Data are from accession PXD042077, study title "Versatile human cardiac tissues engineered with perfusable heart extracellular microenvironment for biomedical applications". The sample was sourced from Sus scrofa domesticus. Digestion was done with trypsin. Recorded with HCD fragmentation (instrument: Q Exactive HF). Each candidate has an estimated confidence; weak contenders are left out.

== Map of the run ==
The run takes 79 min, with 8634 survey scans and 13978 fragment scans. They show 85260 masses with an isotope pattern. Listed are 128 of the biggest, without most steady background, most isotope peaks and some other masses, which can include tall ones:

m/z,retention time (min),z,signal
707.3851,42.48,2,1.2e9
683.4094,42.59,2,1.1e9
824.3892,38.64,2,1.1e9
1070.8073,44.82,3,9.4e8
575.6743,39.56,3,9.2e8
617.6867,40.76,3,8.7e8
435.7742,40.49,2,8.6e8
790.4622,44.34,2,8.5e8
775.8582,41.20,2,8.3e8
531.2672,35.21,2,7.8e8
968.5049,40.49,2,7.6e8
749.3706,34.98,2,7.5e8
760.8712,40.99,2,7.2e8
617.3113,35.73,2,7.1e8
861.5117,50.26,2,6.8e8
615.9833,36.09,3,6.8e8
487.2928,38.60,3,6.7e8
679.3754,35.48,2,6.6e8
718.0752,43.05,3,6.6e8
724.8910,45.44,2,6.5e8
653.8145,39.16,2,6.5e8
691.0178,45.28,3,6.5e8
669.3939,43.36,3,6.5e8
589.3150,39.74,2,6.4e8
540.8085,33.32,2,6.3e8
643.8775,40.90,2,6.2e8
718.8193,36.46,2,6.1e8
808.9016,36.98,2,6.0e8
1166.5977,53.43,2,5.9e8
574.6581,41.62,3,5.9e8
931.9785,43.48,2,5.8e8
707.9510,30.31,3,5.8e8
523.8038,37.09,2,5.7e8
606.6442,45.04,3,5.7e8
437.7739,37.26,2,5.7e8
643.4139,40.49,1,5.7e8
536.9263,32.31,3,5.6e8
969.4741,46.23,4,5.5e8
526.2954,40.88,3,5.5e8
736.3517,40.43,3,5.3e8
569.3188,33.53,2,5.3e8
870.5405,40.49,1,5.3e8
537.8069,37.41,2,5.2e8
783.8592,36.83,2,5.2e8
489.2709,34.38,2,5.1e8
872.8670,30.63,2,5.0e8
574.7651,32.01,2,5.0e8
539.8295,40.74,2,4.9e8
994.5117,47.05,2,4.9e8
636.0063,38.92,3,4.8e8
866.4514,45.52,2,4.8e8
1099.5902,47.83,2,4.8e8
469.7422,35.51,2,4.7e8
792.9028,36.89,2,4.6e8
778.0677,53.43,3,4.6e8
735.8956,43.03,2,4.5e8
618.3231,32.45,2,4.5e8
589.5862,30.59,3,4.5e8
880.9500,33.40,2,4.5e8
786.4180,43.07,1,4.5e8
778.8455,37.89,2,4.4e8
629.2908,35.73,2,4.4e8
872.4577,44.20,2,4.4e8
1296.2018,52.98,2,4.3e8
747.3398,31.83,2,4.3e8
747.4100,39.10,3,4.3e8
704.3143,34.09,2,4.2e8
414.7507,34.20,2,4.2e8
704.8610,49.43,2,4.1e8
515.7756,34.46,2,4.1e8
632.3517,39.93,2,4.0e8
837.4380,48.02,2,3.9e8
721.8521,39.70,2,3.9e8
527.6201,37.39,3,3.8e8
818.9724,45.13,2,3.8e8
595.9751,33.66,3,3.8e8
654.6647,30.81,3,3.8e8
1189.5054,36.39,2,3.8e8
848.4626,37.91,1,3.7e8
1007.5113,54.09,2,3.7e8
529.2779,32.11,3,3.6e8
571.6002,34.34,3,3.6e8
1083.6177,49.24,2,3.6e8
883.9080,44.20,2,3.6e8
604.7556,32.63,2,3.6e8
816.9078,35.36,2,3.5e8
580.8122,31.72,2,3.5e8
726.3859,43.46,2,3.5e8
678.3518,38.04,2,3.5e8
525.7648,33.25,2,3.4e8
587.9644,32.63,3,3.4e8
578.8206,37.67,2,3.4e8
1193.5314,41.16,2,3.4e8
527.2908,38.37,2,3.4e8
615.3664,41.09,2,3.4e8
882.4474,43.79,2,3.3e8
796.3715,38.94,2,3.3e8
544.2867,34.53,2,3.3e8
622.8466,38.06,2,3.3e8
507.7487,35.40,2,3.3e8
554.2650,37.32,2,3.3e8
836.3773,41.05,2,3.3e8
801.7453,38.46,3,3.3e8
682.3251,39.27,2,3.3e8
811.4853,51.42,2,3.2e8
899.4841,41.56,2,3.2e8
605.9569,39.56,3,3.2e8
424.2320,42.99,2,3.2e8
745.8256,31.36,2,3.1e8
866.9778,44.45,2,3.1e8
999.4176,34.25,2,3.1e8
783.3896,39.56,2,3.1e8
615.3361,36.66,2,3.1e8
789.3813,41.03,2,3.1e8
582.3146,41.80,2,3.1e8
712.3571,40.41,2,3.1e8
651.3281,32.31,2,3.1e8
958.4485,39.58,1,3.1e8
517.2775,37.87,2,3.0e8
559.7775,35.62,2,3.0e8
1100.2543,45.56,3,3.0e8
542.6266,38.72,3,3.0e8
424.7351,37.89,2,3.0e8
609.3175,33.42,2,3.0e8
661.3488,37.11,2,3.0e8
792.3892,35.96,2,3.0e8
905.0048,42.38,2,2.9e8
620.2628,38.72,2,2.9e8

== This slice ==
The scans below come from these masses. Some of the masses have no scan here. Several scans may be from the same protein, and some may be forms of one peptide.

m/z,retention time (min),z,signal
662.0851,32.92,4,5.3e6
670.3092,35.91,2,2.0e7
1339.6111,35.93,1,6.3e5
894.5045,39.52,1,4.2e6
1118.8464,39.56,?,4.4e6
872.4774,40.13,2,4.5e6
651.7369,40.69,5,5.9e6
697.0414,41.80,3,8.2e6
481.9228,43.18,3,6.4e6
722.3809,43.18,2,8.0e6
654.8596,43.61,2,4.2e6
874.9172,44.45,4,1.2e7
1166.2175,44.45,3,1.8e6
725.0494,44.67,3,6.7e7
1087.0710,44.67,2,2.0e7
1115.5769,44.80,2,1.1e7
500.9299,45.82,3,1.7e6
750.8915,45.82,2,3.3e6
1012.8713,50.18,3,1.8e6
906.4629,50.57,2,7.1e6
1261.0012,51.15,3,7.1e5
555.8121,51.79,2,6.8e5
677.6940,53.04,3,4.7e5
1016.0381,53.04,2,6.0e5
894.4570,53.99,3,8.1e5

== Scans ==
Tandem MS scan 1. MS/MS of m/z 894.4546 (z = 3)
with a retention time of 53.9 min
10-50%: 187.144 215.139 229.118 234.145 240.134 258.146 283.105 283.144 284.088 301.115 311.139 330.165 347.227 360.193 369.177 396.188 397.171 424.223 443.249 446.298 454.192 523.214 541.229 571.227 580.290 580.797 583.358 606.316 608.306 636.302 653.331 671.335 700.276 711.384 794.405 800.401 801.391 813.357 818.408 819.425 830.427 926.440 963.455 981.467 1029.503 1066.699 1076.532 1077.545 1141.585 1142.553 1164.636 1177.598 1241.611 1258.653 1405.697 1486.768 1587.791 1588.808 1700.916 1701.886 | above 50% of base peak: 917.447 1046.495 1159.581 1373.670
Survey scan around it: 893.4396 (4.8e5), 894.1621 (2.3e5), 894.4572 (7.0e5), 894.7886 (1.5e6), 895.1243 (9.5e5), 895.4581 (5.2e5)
Hits:
- QGDLGSLFYLTLDVIESSC[+57.0215]HVLSK (99%)
Peak annotations:
y10	1159.581
y9	1046.495
y12	1373.670
y8	917.447
b5-NH3	454.192
internal TLD	330.165
b3	301.115
y14 M+1	1588.808
y13	1486.768
b8-H2O	800.401
y11	1258.653
y14	1587.791
y2	234.145
y3	347.227
b9-H2O	963.455
b4-NH3	397.171
b3-NH3	284.088
b8-NH3	801.391
b3-H2O	283.105
y7	830.427
y5	583.358
internal FY	311.139
y4	446.298
b7-H2O	653.331
internal FY-CO	283.144
internal LGS-H2O	240.134
b13-H2O	1405.697
y4-NH3²⁺	215.139
internal LFY	424.223
internal LTLD	443.249
y14²⁺	794.405
b10-NH3	1077.545
b6-NH3	541.229
b8	818.408
b11-H2O	1177.598
b9	981.467
internal DL	229.118
internal LGS	258.146
y10-H2O	1141.585
y10²⁺	580.290
b4-H2O	396.188
y15	1700.916
y10-NH3	1142.553
b10-H2O	1076.532
y11-NH3	1241.611
b7	671.335

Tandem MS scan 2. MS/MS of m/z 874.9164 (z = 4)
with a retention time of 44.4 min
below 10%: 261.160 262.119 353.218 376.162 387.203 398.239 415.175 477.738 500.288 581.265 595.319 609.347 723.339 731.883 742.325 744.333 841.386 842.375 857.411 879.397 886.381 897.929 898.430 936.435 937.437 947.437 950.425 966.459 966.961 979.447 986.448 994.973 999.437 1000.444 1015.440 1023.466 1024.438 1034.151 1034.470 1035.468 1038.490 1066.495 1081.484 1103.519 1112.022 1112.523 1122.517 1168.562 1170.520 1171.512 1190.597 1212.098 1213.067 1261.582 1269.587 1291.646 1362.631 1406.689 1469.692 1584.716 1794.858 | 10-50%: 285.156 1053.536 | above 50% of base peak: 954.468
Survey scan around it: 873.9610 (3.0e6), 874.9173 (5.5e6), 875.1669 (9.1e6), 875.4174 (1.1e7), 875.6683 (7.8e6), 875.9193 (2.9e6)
Hits:
- GQVLFNNWDSIFSGHGGQFNTHVPIYSFDGR (99%)
Peak annotations:
y8	954.468
b3	285.156
y9	1053.536
y20²⁺ M+1	1112.523
y6	744.333
y23²⁺	1269.587
y20²⁺	1112.022
y10	1190.597
internal FN	262.119
y16²⁺ M+1	898.430
y19²⁺	1038.490
y5	581.265
y18²⁺	994.973
y17²⁺ M+1	966.961
b4	398.239
y8-NH3	937.437
y16²⁺	897.929
y7	857.411
y11	1291.646
internal LF	261.160
y24²⁺	1362.631
y18-NH3²⁺	986.448
y16	1794.858
internal PIYSFD	723.339
b20²⁺	1103.519
y8²⁺	477.738
internal NNW	415.175
internal FNN	376.162
y17²⁺	966.459
y21²⁺	1168.562

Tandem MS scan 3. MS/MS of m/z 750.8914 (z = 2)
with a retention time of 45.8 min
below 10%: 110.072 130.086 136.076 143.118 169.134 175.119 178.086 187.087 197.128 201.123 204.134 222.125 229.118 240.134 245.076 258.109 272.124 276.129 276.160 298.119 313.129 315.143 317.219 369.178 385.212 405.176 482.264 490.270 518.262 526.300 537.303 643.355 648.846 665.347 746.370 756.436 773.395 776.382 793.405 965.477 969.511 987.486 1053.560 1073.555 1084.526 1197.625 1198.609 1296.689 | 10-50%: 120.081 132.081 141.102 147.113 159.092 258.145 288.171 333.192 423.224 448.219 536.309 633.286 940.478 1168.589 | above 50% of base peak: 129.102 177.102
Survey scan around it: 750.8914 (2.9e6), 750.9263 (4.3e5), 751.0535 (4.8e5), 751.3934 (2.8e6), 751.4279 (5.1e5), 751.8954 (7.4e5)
Hits:
- [+57.0215]-FKDIFQEIFEK (85%)
- other (15%)
Peak annotations:
a1	177.102
y1-H2O	129.102
y9	1168.589
imm F	120.081
y3	423.224
y1	147.113
y7	940.478
b3	448.219
y2-H2O	258.145
b2	333.192
y4	536.309
y8	1053.560
y1-NH3	130.086
internal FQE	405.176
y5	665.347
y10²⁺	648.846
internal QE	258.109
internal DI-CO	201.123
internal IFQE	518.262
y6	793.405
y10	1296.689
internal DI	229.118
y6-NH3	776.382
b7	965.477

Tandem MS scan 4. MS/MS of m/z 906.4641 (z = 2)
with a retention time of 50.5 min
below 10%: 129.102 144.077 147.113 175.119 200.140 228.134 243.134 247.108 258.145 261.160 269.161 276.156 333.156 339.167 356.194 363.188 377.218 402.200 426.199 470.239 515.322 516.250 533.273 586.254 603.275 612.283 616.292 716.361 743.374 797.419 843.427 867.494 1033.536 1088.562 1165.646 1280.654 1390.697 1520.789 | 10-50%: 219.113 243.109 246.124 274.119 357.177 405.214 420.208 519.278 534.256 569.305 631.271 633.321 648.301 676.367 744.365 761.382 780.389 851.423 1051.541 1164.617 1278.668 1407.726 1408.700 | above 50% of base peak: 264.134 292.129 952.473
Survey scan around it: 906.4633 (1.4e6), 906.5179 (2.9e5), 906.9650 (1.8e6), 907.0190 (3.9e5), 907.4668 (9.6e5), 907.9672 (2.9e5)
Hits: unknown

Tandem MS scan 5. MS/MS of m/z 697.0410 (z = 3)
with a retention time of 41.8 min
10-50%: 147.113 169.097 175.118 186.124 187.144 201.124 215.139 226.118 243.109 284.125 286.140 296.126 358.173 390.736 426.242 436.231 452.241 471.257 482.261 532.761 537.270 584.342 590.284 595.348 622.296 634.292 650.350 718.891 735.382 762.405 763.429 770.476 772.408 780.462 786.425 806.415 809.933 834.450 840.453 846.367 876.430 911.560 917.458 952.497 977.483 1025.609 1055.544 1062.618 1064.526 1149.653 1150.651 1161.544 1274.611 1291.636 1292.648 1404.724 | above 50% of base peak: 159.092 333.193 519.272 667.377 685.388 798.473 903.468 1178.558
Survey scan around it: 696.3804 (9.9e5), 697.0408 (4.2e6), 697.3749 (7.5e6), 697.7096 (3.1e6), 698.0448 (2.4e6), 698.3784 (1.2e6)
Hits:
- [+57.0215]-KGDILTLLNSTNKDWWK (75%)
- other (25%)
Peak annotations:
b7	798.473
b6	685.388
imm W	159.092
y9	1178.558
y3	519.272
b6-H2O	667.377
y2	333.193
y1	147.113
y4	634.292
b4	471.257
y10 M+1	1292.648
b3	358.173
y8	1064.526
b1	186.124
internal GDI	286.140
b2-NH3	226.118
y10	1291.636
b5	584.342
y9-NH3	1161.544
b9	1025.609
y7	977.483
y11	1404.724
y16²⁺	952.497
y13²⁺	809.933
internal LT	215.139
y6	876.430
a7	770.476
b8	911.560
y10-NH3	1274.611
internal LT-CO	187.144
b7-H2O	780.462
y8²⁺	532.761
b7-H2O²⁺	390.736

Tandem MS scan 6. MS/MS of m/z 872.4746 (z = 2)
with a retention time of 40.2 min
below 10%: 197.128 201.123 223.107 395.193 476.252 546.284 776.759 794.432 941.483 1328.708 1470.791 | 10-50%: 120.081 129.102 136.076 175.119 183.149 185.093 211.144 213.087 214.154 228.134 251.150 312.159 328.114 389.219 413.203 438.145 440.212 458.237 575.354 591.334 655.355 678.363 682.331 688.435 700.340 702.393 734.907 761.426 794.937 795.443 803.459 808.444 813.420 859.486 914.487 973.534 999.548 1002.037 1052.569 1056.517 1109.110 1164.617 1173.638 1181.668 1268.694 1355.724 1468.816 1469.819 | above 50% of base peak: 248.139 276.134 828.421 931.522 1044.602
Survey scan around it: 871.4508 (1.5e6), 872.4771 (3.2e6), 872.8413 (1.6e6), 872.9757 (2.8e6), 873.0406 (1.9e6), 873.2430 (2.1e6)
Hits:
- [+57.0215]-AFLSSHLQDLSTIVR (80%)
- other (20%)
Peak annotations:
a2	248.139
b2	276.134
y9	1044.602
y8	931.522
y12	1355.724
y6	688.435
y1	175.119
y11	1268.694
y10	1181.668
y7	803.459
b3	389.219
imm F	120.081
y14²⁺	808.444
y13 M+1	1469.819
y10²⁺	591.334
b6-H2O	682.331
y13	1468.816
internal HL	251.150
y13²⁺	734.907
y5	575.354
b9	1056.517
b7	813.420
b4-H2O	458.237
b6	700.340
y8-NH3	914.487
y12²⁺	678.363
b4	476.252
internal LS	201.123
b8	941.483

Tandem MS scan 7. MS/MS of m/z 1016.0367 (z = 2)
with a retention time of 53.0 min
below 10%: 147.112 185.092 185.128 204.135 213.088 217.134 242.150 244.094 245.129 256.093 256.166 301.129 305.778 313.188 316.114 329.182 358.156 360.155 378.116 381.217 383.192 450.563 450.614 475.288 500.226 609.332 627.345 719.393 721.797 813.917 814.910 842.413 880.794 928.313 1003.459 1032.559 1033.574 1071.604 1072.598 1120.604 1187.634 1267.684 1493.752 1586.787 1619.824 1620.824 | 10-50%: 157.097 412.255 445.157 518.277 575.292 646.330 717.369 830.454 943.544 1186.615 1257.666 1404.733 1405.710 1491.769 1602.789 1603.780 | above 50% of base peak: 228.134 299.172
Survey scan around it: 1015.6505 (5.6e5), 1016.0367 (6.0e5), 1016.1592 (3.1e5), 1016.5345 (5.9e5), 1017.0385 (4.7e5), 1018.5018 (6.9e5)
Hits:
- [+43.0058]-IAALQSFADQLIAAGHYAK (90%)
Peak annotations:
b3	299.172
b2	228.134
y14	1491.769
y7	717.369
b4	412.255
y5	575.292
y12	1257.666
y13	1404.733
y6	646.330
y11	1186.615
y15-NH3 M+1	1603.780
y15-NH3	1602.789
b1	157.097
y8	830.454
y9	943.544
y4	518.277
internal AAL	256.166
y10 M+1	1072.598
internal LQ	242.150
y15 M+1	1620.824
b6-H2O	609.332
y10	1071.604
y3	381.217
internal ALQ	313.188
y15	1619.824
y1	147.112
b6	627.345
internal LQS	329.182
internal AL	185.128
internal DQ	244.094
internal HY	301.129

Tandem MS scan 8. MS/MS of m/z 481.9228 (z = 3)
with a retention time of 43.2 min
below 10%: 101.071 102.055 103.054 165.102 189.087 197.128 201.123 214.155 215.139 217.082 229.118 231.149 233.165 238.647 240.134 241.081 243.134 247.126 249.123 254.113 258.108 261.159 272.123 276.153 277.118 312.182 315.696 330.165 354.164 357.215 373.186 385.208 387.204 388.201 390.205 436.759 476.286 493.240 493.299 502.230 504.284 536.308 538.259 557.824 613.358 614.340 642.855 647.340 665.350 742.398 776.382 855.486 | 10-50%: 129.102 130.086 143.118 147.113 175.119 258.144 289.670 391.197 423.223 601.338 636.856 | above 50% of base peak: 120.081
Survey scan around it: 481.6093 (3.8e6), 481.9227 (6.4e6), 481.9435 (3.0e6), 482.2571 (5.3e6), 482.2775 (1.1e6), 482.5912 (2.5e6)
Against scan 3, the neutral mass is about 57.02 Da lighter. Shared peaks include scan 3's y1, y3, y4 and y5. Shifted by that mass: scan 3's b3 to 391.197.
Hits:
- FKDIFQEIFEK (99%)
Peak annotations:
imm F	120.081
y1-H2O	129.102
y3	423.223
y1	147.113
y2-H2O	258.144
b3	391.197
y1-NH3	130.086
y2	276.153
imm Q	101.071
b4	504.284
y5	665.350
y4	536.308
internal DI-CO	201.123
y6-NH3	776.382
imm E	102.055
internal FE	277.118
internal EI-CO	215.139
internal EI	243.134
a4	476.286
internal FE-CO	249.123
internal IF-CO	233.165
internal IF	261.159
y5-H2O	647.340
internal DI	229.118
y6-H2O²⁺	388.201
b3-H2O	373.186
internal QE	258.108
b6²⁺	390.205
internal KDI	357.215

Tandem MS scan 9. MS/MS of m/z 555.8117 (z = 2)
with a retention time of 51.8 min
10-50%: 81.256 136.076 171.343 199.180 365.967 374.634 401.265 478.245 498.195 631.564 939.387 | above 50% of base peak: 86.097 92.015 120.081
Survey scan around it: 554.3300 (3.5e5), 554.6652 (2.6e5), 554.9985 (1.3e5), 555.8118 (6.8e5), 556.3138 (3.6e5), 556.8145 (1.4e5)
Hits: unknown

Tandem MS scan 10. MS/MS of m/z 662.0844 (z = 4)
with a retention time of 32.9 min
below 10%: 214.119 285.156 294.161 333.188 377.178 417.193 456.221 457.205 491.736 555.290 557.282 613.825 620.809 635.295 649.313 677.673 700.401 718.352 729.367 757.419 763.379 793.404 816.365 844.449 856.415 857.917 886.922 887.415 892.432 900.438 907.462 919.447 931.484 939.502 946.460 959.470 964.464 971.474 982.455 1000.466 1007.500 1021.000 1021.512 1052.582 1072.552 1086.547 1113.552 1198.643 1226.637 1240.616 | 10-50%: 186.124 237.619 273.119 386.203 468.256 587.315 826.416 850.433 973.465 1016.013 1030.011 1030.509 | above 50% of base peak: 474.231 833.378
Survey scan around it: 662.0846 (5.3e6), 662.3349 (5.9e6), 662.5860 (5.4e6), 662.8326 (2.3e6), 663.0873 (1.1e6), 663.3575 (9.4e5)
Hits:
- RPVDSYDIPKREEESSGLLPSDR (99%)
Peak annotations:
y4	474.231
b7	833.378
b17²⁺	973.465
b18²⁺ M+1	1030.509
y5	587.315
y15²⁺	850.433
b18²⁺	1030.011
y4²⁺	237.619
y2-NH3	273.119
b4	468.256
b8	946.460
y3	377.178
y7	757.419
y4-NH3	457.205
b17-H2O²⁺	964.464
b5	555.290
y8	844.449
y4-H2O	456.221
b17³⁺	649.313
y9	931.484
y6	700.401
b19²⁺	1086.547
y5-H2O²⁺	285.156
b6	718.352
b7²⁺	417.193
b14²⁺	857.917
b13²⁺	793.404
y5²⁺	294.161
b18-H2O²⁺	1021.000
b15-H2O²⁺	892.432

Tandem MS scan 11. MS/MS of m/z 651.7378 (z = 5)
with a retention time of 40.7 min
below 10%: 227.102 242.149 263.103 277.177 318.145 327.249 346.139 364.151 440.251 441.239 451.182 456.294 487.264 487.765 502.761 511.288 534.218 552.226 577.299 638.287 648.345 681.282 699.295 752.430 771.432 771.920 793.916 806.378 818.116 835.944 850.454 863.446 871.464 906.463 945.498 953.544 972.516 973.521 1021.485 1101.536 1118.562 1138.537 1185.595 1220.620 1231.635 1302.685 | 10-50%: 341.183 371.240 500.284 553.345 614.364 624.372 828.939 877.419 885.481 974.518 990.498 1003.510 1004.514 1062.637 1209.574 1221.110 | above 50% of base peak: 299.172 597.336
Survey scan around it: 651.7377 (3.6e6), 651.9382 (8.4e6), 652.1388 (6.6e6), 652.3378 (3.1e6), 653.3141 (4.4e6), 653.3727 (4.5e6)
Hits: unidentified

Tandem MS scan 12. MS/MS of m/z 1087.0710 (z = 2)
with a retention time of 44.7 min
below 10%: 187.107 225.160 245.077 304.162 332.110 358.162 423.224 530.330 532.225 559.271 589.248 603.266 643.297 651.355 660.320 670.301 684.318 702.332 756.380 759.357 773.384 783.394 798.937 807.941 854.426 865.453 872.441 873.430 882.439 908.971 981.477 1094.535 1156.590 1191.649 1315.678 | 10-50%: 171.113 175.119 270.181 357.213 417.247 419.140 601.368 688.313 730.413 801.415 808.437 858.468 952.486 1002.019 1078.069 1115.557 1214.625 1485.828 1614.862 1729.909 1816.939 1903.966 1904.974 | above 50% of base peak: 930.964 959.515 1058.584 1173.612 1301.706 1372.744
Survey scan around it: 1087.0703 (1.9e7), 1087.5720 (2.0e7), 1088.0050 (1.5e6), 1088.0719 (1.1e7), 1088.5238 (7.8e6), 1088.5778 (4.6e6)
Hits:
- GLVSSDELAKDVTGAEALLER (99%)
Peak annotations:
y11	1173.612
y13	1372.744
y12	1301.706
y10	1058.584
y9	959.515
y8	858.468
y14	1485.828
y5	601.368
y18²⁺	952.486
y1	175.119
b11	1115.557
b3	270.181
y18 M+1	1904.974
precursor-H2O²⁺	1078.069
b7	688.313
y6	730.413
y19²⁺	1002.019
y15²⁺ M+1	808.437
y3	417.247
internal SSDE	419.140
y15	1614.862
y18	1903.966
b2	171.113
y16	1729.909
b4	357.213
b12	1214.625
y17	1816.939
b9	872.441
y15²⁺	807.941
y4	530.330
y17²⁺	908.971
y2	304.162
b7-H2O	670.301
internal VS	187.107
internal DE	245.077
a7	660.320
y12²⁺	651.355
b9-H2O	854.426
b8-H2O	783.394
y11-NH3	1156.590
b13	1315.678
internal DEL	358.162
y16²⁺	865.453
internal SDE	332.110
b6	559.271
y15-H2O²⁺	798.937

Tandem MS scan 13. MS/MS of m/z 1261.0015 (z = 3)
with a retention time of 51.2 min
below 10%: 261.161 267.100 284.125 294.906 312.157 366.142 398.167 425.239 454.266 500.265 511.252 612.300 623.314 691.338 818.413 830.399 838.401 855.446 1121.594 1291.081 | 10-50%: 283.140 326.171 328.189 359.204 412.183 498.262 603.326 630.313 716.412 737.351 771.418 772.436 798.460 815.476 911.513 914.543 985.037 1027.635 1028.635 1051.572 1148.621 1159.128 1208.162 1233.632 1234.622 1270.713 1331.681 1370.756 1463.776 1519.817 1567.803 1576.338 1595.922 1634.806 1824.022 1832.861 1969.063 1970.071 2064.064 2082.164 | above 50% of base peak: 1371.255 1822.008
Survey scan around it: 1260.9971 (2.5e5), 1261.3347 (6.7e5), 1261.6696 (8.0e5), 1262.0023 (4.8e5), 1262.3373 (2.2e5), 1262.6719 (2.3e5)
Hits:
- VDLTSNPQGEPLDVSFLFPEPVEKDLVVLPFPSR (90%)
Peak annotations:
y16	1822.008
y24²⁺ M+1	1371.255
y5	603.326
y28²⁺	1576.338
y17 M+1	1970.071
y24²⁺	1370.756
internal PQGE	412.183
y14	1595.922
y17²⁺	985.037
y17	1969.063
internal PLD	326.171
y16²⁺	911.513
y6	716.412
y7	815.476
b6	630.313
y26²⁺	1463.776
y9 M+1	1028.635
y14²⁺	798.460
y21²⁺	1208.162
y8	914.543
y9	1027.635
y18	2082.164
b5-H2O	498.262
internal PQG	283.140
b3	328.189
y28-NH3²⁺	1567.803
y3	359.204
b12-H2O	1233.632
b8-NH3	838.401
b6-H2O	612.300
internal PVEK	454.266
internal PLDV	425.239
internal GEP	284.125
internal FL	261.161

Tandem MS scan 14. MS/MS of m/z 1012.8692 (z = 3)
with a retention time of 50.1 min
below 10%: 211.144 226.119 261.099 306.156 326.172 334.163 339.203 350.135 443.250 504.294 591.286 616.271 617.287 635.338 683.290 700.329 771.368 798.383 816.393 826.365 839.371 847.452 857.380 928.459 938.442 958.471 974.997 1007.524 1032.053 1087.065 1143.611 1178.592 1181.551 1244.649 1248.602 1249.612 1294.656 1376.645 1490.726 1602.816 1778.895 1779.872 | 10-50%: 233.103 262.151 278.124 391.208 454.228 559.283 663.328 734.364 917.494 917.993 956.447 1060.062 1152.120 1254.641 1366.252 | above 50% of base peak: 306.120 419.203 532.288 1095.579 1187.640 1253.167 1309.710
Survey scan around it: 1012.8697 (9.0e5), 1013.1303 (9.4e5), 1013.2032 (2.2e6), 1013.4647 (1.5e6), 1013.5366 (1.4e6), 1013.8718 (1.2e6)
Hits: no peptide assigned

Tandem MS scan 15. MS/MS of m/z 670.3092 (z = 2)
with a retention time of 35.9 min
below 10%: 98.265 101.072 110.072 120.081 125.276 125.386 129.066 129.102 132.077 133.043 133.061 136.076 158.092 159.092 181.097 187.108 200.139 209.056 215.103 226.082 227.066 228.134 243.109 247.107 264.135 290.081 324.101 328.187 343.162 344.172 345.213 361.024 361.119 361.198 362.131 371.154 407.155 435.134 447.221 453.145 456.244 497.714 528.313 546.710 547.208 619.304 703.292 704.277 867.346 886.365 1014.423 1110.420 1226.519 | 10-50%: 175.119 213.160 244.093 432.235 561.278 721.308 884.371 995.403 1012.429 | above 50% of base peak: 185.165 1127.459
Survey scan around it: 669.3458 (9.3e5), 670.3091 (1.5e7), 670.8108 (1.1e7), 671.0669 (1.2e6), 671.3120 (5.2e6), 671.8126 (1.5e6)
Hits:
- LVDQYC[+57.0215]EAWR (99%)
Peak annotations:
a2	185.165
y8	1127.459
y6	884.371
y5	721.308
b2	213.160
y1	175.119
y7	1012.429
internal DQ	244.093
y3	432.235
y4	561.278
y7-NH3	995.403
y2	361.198
imm Y	136.076
b3	328.187
imm Q	101.072
y9	1226.519
internal DQY	407.155
internal VDQ	343.162
internal C[+57.0215]EA	361.119
y8-NH3	1110.420
y2-NH3	344.172
imm W	159.092
y1-NH3	158.092
y7-H2O²⁺	497.714
internal YC[+57.0215]E-H2O	435.134
internal VD	215.103
b4	456.244
y5-NH3	704.277
internal YC[+57.0215]	324.101
internal C[+57.0215]E	290.081
y5-H2O	703.292
imm C(cam)	133.043
b5	619.304
y6-NH3	867.346
internal YC[+57.0215]E	453.145
internal VD-CO	187.108

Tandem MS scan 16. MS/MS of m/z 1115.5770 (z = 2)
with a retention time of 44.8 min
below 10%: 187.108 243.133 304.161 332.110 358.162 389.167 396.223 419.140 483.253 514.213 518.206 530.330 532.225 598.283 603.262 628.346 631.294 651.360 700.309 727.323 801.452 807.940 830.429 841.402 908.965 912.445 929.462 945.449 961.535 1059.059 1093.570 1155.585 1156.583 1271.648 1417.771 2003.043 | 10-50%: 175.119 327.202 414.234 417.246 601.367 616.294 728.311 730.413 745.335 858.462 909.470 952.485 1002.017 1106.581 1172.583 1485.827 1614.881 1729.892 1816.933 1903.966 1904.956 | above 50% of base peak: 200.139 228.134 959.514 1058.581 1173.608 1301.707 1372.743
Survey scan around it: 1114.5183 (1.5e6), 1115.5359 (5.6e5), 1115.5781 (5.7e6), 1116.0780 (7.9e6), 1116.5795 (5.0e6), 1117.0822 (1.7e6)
Hits:
- [+57.0215]-GLVSSDELAKDVTGAEALLER (35%)
- other (65%)
Peak annotations:
y11	1173.608
b2	228.134
y13	1372.743
a2	200.139
y12	1301.707
y10	1058.581
y9	959.514
b3	327.202
y8	858.462
y18 M+1	1904.956
y14	1485.827
b7	745.335
y5	601.367
y18	1903.966
y18²⁺	952.485
y1	175.119
y19²⁺	1002.017
b11	1172.583
b6	616.294
y15	1614.881
b4	414.234
precursor-H2O²⁺	1106.581
y16	1729.892
y17	1816.933
y3	417.246
y17²⁺ M+1	909.470
y6	730.413
internal SSDE	419.140
y19	2003.043
b9	929.462
y4	530.330
y15²⁺	807.940
b12	1271.648
y17²⁺	908.965
y2	304.161
y7	801.452
internal VSSD	389.167
b4-H2O	396.223
internal SDE	332.110
b5-H2O	483.253
y11-NH3	1156.583
b7-H2O	727.323
b6-H2O	598.283
y12²⁺	651.360
internal VS	187.108
internal EL	243.133
internal DEL	358.162

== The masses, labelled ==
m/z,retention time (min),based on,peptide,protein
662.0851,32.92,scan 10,RPVDSYDIPKREEESSGLLPSDR,LIM domain 7 (A0A4X1V6M2)
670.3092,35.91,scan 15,LVDQYC[+57.0215]EAWR,Collagen alpha-1(XV) chain (A0A480QLU3)
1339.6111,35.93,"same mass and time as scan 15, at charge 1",LVDQYC[+57.0215]EAWR,Collagen alpha-1(XV) chain (A0A480QLU3)
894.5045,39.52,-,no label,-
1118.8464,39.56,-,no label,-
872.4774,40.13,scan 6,[+57.0215]-AFLSSHLQDLSTIVR (uncertain),"a variant or close relative of Collagen alpha-1(XV) chain (A0A480QLU3), if the peptide is right"
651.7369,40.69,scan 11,no label,-
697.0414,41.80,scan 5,[+57.0215]-KGDILTLLNSTNKDWWK (uncertain),"SPTAN1, if the peptide is right"
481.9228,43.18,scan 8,FKDIFQEIFEK,IDH2
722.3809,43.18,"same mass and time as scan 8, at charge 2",FKDIFQEIFEK,IDH2
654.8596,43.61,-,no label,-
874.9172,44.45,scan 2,GQVLFNNWDSIFSGHGGQFNTHVPIYSFDGR,Collagen alpha-1(XV) chain (A0A480QLU3)
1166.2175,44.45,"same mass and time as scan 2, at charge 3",GQVLFNNWDSIFSGHGGQFNTHVPIYSFDGR,Collagen alpha-1(XV) chain (A0A480QLU3)
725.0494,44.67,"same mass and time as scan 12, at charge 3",GLVSSDELAKDVTGAEALLER,SPTAN1
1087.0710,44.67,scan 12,GLVSSDELAKDVTGAEALLER,SPTAN1
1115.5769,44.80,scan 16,[+57.0215]-GLVSSDELAKDVTGAEALLER (only a guess),"SPTAN1, if the peptide is right"
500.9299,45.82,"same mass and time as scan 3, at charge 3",[+57.0215]-FKDIFQEIFEK,IDH2
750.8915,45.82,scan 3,[+57.0215]-FKDIFQEIFEK,IDH2
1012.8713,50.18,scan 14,no label,-
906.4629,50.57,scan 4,no label,-
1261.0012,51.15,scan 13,VDLTSNPQGEPLDVSFLFPEPVEKDLVVLPFPSR,FETUB
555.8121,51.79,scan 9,no label,-
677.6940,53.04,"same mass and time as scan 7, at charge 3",[+43.0058]-IAALQSFADQLIAAGHYAK,SPTAN1
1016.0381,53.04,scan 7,[+43.0058]-IAALQSFADQLIAAGHYAK,SPTAN1
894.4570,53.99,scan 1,QGDLGSLFYLTLDVIESSC[+57.0215]HVLSK,FETUB

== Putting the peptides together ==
- Scans 1 and 13: 2 peptides of Fetuin B (FETUB, F1SFI6). These scans cover residues 76-99 and 323-356 of its 377 residues.
- Scans 2 and 15: 2 peptides of Collagen alpha-1(XV) chain (A0A480QLU3). These scans cover residues 1258-1288 and 1312-1321 of its 1366 residues. Scan 6 may belong here too.
- Scans 7 and 12: 2 peptides of Spectrin alpha chain, non-erythrocytic 1 (SPTAN1, A0A8D1ZZX4). These scans cover residues 1372-1392 and 1513-1531 of its 2510 residues. Scans 5 and 16 may belong here too.